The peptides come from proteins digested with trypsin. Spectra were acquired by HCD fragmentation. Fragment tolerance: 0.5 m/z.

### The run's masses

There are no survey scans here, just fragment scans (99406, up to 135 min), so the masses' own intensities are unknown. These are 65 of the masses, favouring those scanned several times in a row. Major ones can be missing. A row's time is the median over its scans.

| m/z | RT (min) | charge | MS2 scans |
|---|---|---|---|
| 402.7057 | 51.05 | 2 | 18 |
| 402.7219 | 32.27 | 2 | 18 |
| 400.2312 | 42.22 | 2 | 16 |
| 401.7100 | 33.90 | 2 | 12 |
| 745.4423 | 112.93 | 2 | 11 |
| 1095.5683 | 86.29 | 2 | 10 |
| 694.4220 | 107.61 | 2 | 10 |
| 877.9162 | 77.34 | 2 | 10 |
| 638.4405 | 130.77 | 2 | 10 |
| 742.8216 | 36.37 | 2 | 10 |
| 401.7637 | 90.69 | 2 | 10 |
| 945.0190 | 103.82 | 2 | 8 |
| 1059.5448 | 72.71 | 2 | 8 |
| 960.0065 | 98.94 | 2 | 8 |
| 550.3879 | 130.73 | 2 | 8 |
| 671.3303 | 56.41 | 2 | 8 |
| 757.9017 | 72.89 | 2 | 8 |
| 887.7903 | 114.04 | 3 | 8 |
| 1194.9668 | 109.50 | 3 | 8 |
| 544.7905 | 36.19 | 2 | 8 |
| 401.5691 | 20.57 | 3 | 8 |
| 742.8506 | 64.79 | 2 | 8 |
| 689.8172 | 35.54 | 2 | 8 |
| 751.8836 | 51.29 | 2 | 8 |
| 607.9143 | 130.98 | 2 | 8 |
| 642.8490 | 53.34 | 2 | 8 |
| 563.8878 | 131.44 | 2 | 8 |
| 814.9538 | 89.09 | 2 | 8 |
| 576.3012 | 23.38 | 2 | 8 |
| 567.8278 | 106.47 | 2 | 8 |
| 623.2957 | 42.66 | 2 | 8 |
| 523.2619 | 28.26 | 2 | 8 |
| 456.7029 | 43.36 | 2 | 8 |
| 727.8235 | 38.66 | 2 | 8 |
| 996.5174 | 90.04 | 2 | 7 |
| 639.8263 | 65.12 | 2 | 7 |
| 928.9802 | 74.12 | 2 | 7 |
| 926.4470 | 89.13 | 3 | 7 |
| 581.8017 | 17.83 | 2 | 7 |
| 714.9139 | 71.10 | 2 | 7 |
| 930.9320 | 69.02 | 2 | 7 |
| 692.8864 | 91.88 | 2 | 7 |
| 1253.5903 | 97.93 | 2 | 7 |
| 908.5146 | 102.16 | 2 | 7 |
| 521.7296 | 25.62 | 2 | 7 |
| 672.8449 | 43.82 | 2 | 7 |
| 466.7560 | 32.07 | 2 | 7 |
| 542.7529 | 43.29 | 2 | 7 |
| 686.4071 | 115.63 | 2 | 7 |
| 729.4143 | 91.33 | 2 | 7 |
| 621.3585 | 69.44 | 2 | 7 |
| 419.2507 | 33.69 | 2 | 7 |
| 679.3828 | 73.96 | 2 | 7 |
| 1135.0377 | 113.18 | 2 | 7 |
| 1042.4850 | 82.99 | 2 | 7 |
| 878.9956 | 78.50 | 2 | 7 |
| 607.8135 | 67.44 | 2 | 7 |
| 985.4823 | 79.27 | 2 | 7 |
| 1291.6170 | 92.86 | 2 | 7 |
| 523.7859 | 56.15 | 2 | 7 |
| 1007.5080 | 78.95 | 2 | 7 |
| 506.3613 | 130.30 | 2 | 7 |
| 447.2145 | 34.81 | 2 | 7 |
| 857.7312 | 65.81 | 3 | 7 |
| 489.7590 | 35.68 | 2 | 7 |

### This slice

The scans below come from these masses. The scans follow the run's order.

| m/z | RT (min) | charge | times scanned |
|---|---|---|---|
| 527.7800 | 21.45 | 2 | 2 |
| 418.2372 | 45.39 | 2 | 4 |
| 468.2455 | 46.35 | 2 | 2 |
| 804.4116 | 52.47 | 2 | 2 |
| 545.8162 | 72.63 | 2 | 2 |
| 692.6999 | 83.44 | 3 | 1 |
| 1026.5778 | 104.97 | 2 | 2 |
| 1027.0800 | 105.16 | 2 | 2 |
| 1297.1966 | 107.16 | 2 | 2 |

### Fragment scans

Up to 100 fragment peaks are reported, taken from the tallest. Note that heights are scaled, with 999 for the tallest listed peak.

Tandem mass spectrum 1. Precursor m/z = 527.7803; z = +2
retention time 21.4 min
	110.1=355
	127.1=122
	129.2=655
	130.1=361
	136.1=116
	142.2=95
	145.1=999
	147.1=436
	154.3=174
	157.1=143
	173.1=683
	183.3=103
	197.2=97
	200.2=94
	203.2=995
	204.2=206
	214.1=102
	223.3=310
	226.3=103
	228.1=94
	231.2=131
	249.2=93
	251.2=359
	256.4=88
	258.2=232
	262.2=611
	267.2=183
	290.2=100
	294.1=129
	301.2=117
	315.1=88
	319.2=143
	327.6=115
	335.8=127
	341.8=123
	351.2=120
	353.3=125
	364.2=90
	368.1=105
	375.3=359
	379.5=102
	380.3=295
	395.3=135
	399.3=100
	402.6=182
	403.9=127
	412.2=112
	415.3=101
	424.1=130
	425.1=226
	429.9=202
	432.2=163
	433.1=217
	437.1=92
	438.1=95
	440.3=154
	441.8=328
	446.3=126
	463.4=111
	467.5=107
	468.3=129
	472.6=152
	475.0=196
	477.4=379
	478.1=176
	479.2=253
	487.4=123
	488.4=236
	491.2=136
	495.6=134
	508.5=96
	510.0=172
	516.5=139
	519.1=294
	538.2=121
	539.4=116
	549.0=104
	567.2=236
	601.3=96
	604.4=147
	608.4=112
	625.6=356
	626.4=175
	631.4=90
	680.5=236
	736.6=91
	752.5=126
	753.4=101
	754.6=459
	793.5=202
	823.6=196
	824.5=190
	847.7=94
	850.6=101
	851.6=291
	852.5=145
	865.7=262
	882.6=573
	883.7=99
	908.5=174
First choice: TAQEHLIDK
Match probability: 0.99
Fragment matches: 110.1 [Imm-H] | 129.2 [y1-H2O] | 145.1 [a2] | 147.1 [y1] | 173.1 [b2] | 262.2 [y2] | 301.2 [b3] | 375.3 [y3] | 412.2 [b4-H2O] | 441.8 [y7^2] | 477.4 [y8^2] | 488.4 [y4] | 519.1 [precursor-H2O^2] | 567.2 [b5] | 625.6 [y5] | 626.4 [y5 M+1] | 680.5 [b6] | 754.6 [y6] | 793.5 [b7] | 882.6 [y7] | 883.7 [y7 M+1] | 908.5 [b8]

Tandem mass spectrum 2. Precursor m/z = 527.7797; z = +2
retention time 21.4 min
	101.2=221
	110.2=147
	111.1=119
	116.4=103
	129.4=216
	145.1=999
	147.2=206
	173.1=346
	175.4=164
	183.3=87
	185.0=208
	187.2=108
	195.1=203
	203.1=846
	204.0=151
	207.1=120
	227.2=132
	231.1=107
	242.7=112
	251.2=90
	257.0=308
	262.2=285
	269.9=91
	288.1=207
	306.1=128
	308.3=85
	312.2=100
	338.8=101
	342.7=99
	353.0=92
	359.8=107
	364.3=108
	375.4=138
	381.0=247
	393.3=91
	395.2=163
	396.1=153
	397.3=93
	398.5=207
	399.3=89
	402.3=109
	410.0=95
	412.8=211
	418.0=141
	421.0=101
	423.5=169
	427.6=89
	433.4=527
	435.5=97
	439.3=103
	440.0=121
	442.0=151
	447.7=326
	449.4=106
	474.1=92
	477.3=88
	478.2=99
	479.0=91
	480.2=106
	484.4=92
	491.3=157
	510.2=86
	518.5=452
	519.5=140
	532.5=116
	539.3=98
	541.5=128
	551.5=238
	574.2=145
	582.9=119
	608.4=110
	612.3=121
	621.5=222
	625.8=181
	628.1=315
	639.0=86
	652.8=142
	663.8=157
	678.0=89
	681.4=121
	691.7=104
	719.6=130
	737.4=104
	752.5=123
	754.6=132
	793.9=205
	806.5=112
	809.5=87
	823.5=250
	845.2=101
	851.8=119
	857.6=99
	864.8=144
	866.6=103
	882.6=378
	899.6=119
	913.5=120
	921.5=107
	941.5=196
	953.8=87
Same precursor as scan 1 and at about the same time. The peaks in common include that scan's b2, y1, y2, y3, y6 and y7.
First choice: TAQEHLIDK
Match probability: 0.98
Fragment matches: 110.2 [Imm-H] | 145.1 [a2] | 147.2 [y1] | 173.1 [b2] | 262.2 [y2] | 375.4 [y3] | 518.5 [precursor-H2O^2] | 754.6 [y6] | 882.6 [y7]

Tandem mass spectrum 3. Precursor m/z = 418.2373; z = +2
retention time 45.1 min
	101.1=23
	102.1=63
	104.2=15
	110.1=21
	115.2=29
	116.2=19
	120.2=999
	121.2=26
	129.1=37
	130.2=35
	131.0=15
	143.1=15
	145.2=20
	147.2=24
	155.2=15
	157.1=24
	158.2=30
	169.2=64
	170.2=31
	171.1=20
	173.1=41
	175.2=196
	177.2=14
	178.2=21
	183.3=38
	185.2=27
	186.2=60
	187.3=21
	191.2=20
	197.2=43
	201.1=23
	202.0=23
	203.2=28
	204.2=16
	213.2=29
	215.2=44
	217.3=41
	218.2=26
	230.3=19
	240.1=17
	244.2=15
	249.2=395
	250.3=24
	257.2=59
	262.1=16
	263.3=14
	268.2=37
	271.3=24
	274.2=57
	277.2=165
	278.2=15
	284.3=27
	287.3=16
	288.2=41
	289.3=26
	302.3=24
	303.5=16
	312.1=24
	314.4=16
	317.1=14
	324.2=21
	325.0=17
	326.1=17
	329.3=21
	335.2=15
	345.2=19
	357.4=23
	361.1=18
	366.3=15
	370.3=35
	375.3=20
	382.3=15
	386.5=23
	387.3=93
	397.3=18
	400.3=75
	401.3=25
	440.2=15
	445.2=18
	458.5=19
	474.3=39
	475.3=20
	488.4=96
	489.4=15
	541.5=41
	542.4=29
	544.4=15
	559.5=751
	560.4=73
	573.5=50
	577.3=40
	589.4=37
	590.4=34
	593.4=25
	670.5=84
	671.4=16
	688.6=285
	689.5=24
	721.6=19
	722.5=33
First choice: FEATLVR
Match probability: 0.99
Fragment matches: 158.2 [y1-NH3] | 175.2 [y1] | 249.2 [a2] | 257.2 [y2-NH3] | 274.2 [y2] | 277.2 [b2] | 370.3 [y3-NH3] | 387.3 [y3] | 488.4 [y4] | 489.4 [y4 M+1] | 541.5 [y5-H2O] | 559.5 [y5] | 560.4 [y5 M+1] | 670.5 [y6-H2O] | 671.4 [y6-H2O M+1] | 688.6 [y6] | 689.5 [y6 M+1]

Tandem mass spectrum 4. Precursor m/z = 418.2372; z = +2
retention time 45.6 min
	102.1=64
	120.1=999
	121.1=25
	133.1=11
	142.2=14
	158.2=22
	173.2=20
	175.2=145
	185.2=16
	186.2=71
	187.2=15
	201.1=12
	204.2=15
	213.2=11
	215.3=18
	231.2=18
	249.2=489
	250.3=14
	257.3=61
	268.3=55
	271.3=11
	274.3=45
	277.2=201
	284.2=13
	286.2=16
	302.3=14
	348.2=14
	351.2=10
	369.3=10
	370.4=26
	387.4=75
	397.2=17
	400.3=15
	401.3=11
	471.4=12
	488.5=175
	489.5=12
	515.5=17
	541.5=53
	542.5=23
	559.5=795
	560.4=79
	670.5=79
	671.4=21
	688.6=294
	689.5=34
The same precursor as scan 3. The peaks in common include scan 3's b2, y1, y2, y3, y4, y5 and y6.
First choice: FEATLVR
Match probability: 0.99
Fragment matches: 158.2 [y1-NH3] | 175.2 [y1] | 249.2 [a2] | 257.3 [y2-NH3] | 274.3 [y2] | 277.2 [b2] | 370.4 [y3-NH3] | 387.4 [y3] | 488.5 [y4] | 489.5 [y4 M+1] | 541.5 [y5-H2O] | 559.5 [y5] | 560.4 [y5 M+1] | 670.5 [y6-H2O] | 688.6 [y6] | 689.5 [y6 M+1]

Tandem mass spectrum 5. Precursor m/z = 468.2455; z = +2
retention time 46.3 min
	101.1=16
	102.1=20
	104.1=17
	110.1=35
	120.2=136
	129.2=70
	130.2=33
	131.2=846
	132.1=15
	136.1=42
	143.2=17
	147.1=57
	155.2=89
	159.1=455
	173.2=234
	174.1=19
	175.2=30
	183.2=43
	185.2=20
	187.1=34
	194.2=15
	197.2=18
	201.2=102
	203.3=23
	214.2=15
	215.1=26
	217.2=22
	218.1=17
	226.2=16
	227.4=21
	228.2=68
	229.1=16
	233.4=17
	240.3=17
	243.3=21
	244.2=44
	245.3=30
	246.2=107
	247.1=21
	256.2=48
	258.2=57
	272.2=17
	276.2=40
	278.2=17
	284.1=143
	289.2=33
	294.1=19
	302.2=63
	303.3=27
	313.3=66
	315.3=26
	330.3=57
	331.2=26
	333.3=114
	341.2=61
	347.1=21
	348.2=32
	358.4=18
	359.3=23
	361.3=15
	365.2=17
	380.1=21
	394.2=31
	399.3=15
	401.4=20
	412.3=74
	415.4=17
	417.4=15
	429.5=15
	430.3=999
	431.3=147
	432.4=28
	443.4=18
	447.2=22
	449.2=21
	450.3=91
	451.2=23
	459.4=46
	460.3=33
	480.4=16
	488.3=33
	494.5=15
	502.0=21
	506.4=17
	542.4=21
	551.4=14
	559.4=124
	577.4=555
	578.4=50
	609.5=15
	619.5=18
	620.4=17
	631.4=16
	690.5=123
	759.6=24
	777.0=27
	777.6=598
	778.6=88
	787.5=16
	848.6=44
First choice: SASLFPGEK
Match probability: 0.99
Fragment matches: 120.2 [Imm-F] | 129.2 [y1-H2O] | 131.2 [a2] | 147.1 [y1] | 159.1 [b2] | 228.2 [b3-H2O] | 246.2 [b3] | 258.2 [y2-H2O] | 276.2 [y2] | 289.2 [y5^2] | 315.3 [y3-H2O] | 333.3 [y3] | 341.2 [b4-H2O] | 359.3 [b4] | 412.3 [y4-H2O] | 430.3 [y4] | 431.3 [y4 M+1] | 488.3 [b5-H2O] | 559.4 [y5-H2O] | 577.4 [y5] | 578.4 [y5 M+1] | 690.5 [y6] | 777.6 [y7] | 778.6 [y7 M+1]

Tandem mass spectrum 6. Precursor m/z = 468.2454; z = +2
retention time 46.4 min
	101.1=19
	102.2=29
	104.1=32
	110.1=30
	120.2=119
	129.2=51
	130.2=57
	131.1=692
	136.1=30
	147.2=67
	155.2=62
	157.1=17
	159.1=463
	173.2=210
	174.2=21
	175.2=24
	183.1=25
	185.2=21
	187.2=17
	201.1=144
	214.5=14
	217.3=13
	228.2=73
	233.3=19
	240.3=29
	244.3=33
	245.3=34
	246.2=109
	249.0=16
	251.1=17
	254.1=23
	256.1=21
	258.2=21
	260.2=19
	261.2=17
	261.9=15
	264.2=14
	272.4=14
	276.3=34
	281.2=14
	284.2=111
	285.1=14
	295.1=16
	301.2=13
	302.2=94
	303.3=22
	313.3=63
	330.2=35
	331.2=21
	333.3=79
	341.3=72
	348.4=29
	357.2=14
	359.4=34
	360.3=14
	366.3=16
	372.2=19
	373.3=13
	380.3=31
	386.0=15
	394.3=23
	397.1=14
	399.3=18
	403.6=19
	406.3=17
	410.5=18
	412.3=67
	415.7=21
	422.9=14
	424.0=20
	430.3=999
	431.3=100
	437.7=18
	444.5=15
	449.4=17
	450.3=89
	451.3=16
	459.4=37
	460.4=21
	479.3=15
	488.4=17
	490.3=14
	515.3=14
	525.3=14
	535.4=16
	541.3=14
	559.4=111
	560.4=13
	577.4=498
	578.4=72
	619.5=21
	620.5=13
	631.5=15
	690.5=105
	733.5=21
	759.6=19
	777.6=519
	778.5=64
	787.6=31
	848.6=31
Same precursor as scan 5 and at about the same time. Recurring here: scan 5's b4, y1, y2, y3, y4, y5, y6 and y7.
First choice: SASLFPGEK
Match probability: 0.99
Fragment matches: 120.2 [Imm-F] | 129.2 [y1-H2O] | 130.2 [y1-NH3] | 131.1 [a2] | 147.2 [y1] | 159.1 [b2] | 228.2 [b3-H2O] | 246.2 [b3] | 258.2 [y2-H2O] | 276.3 [y2] | 333.3 [y3] | 341.3 [b4-H2O] | 359.4 [b4] | 412.3 [y4-H2O] | 430.3 [y4] | 431.3 [y4 M+1] | 459.4 [precursor-H2O^2] | 559.4 [y5-H2O] | 577.4 [y5] | 578.4 [y5 M+1] | 690.5 [y6] | 777.6 [y7] | 778.5 [y7 M+1] | 848.6 [y8]

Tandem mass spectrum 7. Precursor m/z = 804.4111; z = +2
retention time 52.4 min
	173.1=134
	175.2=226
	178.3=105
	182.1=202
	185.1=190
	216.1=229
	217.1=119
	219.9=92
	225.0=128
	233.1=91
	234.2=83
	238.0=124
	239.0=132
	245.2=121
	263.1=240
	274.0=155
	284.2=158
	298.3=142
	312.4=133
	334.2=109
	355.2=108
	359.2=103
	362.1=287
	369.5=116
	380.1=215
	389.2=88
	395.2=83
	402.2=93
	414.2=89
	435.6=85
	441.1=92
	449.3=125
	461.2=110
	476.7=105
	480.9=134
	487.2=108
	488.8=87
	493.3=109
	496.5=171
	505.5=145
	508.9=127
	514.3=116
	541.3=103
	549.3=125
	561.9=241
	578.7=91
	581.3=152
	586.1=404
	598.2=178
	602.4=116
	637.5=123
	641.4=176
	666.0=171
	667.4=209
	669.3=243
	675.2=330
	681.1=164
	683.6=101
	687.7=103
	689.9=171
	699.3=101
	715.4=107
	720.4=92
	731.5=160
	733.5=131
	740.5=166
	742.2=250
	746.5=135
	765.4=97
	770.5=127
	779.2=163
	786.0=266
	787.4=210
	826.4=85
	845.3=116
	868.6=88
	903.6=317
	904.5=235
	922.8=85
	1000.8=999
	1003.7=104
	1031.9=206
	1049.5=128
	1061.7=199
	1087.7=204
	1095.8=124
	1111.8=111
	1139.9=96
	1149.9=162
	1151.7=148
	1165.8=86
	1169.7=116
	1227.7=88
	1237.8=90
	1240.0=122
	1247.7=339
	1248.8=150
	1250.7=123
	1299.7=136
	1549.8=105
First choice: no peptide assigned

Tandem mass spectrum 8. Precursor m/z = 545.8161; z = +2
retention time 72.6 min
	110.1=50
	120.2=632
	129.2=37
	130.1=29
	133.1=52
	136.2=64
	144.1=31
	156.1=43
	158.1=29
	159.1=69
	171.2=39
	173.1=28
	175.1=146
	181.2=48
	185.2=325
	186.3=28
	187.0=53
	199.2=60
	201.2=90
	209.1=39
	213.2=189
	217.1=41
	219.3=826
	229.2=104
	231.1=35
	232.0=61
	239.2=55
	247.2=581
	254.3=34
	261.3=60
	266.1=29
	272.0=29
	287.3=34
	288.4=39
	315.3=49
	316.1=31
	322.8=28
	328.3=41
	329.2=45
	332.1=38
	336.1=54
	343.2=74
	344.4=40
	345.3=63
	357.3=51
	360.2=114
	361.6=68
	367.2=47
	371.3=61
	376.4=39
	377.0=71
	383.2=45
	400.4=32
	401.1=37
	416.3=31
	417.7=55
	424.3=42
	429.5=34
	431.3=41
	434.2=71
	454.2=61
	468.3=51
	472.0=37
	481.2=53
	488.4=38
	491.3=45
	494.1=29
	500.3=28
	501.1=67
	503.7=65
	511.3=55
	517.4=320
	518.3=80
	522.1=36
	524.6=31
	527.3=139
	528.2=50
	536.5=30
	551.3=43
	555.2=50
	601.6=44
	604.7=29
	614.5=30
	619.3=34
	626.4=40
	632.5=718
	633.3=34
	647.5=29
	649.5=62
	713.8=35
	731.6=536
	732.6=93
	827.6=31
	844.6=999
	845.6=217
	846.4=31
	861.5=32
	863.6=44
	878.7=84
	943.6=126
First choice: FVLVDTAGIR
Match probability: 0.99
Fragment matches: 175.1 [y1] | 219.3 [a2] | 229.2 [b2-H2O] | 247.2 [b2] | 288.4 [y2] | 345.3 [y3] | 360.2 [b3] | 416.3 [y4] | 431.3 [a4] | 517.4 [y5] | 518.3 [y5 M+1] | 632.5 [y6] | 633.3 [y6 M+1] | 731.6 [y7] | 732.6 [y7 M+1] | 844.6 [y8] | 845.6 [y8 M+1] | 943.6 [y9]

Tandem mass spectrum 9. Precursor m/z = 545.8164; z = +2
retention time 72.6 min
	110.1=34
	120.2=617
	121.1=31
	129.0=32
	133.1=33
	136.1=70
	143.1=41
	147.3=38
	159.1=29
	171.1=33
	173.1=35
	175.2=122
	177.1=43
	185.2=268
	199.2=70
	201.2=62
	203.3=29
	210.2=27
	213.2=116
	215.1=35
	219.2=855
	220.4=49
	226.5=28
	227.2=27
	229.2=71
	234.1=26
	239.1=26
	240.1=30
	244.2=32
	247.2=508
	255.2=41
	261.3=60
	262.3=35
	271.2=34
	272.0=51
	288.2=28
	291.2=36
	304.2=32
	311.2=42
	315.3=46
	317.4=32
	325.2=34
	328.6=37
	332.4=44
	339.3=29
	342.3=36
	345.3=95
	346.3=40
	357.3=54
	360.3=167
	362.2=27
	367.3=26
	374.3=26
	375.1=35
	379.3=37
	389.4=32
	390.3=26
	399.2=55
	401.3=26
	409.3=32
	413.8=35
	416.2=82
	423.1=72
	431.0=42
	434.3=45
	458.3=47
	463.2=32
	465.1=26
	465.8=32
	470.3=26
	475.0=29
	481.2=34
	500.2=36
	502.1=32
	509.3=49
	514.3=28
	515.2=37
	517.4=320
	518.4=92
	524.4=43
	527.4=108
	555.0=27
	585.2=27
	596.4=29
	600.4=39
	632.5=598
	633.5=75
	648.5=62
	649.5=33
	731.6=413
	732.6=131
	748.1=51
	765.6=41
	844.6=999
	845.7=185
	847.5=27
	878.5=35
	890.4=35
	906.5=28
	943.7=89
The same precursor as scan 8 and at about the same time. Recurring here: scan 8's y1, y3, y4, y5, y6, y7, y8 and y9.
First choice: FVLVDTAGIR
Match probability: 0.99
Fragment matches: 175.2 [y1] | 219.2 [a2] | 229.2 [b2-H2O] | 247.2 [b2] | 342.3 [b3-H2O] | 345.3 [y3] | 360.3 [b3] | 416.2 [y4] | 517.4 [y5] | 518.4 [y5 M+1] | 632.5 [y6] | 633.5 [y6 M+1] | 731.6 [y7] | 732.6 [y7 M+1] | 844.6 [y8] | 845.7 [y8 M+1] | 943.7 [y9]

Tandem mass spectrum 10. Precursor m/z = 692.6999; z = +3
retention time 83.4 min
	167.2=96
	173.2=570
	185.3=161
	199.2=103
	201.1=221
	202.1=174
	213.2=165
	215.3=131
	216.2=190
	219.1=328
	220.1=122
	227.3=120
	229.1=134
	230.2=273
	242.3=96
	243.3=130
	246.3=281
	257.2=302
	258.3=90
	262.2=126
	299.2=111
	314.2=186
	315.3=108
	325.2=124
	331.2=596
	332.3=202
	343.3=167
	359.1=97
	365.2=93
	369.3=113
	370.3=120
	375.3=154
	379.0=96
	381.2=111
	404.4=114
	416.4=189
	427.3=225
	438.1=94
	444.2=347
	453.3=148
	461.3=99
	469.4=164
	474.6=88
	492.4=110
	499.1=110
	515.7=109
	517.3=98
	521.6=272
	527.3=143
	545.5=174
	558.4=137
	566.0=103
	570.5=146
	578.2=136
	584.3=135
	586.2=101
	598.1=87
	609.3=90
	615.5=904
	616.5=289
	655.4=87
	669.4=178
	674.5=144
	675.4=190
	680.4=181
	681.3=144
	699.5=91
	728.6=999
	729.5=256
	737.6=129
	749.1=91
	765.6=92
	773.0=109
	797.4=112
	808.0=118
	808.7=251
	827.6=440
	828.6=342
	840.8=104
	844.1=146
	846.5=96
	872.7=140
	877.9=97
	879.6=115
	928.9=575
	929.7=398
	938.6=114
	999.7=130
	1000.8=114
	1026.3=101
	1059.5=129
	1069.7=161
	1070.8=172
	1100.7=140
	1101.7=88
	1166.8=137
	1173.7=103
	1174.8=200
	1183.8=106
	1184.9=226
First choice: TNDITGDGTTTATVLGQAIVK
Match probability: 0.99
Fragment matches: 199.2 [b2-NH3] | 216.2 [b2] | 246.3 [y2] | 314.2 [b3-NH3] | 331.2 [b3] | 427.3 [b4-NH3] | 444.2 [b4] | 527.3 [b5-H2O] | 545.5 [b5] | 558.4 [y5] | 615.5 [y6] | 616.5 [y6 M+1] | 680.4 [y14^2] | 728.6 [y7] | 729.5 [y7 M+1] | 827.6 [y8] | 928.9 [y9] | 929.7 [y9 M+1] | 999.7 [y10]

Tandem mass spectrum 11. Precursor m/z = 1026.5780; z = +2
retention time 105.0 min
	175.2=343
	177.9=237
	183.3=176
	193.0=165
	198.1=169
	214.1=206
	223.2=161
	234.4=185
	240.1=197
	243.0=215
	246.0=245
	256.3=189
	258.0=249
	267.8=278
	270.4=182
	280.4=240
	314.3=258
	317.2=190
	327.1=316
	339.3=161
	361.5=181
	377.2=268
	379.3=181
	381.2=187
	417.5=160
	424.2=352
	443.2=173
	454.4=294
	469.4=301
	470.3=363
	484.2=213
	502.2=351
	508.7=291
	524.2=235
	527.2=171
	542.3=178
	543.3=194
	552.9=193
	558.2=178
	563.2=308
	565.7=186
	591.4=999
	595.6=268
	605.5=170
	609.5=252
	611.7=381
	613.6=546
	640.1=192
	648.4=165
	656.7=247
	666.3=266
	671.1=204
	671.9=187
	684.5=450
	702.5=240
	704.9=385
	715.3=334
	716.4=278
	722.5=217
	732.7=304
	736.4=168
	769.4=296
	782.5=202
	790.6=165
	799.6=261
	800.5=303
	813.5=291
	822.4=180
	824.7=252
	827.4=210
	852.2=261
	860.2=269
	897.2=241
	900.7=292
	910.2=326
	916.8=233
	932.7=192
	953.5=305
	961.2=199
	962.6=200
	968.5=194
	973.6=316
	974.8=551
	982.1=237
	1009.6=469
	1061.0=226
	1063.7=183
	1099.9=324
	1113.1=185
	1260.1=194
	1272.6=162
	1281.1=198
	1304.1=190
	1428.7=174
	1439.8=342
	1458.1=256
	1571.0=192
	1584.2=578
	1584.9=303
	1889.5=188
First choice: none found

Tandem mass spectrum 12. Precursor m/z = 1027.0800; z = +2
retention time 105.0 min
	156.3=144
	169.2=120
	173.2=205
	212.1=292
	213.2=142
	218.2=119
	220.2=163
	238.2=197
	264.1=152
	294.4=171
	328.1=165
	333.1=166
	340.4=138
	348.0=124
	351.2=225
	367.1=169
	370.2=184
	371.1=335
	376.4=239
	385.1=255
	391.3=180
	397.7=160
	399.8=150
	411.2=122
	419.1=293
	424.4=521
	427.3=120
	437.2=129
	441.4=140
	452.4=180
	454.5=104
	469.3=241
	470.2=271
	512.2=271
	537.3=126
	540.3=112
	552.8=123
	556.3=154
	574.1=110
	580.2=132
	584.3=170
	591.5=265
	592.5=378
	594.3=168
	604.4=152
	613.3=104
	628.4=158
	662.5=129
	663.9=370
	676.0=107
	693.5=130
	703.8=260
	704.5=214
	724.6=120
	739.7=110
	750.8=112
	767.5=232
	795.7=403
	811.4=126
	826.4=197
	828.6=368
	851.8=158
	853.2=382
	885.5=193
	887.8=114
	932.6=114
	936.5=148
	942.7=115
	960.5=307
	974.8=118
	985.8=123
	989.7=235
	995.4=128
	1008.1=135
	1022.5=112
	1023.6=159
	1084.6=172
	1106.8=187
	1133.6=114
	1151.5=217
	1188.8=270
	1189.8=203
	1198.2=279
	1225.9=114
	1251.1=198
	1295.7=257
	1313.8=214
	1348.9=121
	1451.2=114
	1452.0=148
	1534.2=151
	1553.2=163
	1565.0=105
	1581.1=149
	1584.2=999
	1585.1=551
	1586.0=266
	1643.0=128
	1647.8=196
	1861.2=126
First choice: AALNVPAQVAQGDILPLSFK picked at isotope +1
Match probability: 0.30
Fragment matches: 238.2 [b3-H2O] | 294.4 [y2] | 370.2 [b4] | 441.4 [a5] | 452.4 [b5-NH3] | 469.3 [b5] | 591.5 [y5] | 704.5 [y6] | 932.6 [y8] | 989.7 [y9] | 1188.8 [y11] | 1189.8 [y11 M+1] | 1348.9 [b14] | 1584.2 [y15] | 1585.1 [y15 M+1]

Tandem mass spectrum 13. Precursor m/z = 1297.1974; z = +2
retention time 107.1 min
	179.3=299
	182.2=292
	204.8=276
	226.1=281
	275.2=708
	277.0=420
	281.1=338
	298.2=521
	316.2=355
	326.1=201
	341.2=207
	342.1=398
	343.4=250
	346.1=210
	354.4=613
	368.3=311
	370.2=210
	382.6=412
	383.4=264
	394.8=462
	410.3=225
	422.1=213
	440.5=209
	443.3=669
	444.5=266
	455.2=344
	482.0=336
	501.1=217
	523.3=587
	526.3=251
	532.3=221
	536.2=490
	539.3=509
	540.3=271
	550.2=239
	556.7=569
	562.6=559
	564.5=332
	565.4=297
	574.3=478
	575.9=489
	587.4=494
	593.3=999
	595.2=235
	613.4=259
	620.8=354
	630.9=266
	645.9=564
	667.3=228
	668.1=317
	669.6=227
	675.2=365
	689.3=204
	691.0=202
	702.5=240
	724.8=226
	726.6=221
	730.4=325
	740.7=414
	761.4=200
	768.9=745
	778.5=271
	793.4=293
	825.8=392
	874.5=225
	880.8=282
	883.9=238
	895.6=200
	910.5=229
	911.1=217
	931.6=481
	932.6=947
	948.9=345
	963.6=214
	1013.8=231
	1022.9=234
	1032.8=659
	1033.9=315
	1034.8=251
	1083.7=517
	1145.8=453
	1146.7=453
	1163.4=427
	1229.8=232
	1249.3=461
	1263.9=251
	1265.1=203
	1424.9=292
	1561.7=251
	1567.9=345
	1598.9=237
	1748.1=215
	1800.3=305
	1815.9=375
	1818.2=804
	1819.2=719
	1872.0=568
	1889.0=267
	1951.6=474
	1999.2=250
First choice: unidentified

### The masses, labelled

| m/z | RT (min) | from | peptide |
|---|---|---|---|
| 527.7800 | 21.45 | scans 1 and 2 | TAQEHLIDK |
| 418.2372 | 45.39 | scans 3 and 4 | FEATLVR |
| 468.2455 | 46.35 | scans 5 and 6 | SASLFPGEK |
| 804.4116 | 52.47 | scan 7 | unknown |
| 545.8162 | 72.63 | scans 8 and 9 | FVLVDTAGIR |
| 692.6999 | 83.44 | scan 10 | TNDITGDGTTTATVLGQAIVK |
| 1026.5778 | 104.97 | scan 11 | unknown |
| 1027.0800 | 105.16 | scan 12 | AALNVPAQVAQGDILPLSFK picked at isotope +1 (only a guess) |
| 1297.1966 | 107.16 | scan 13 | unknown |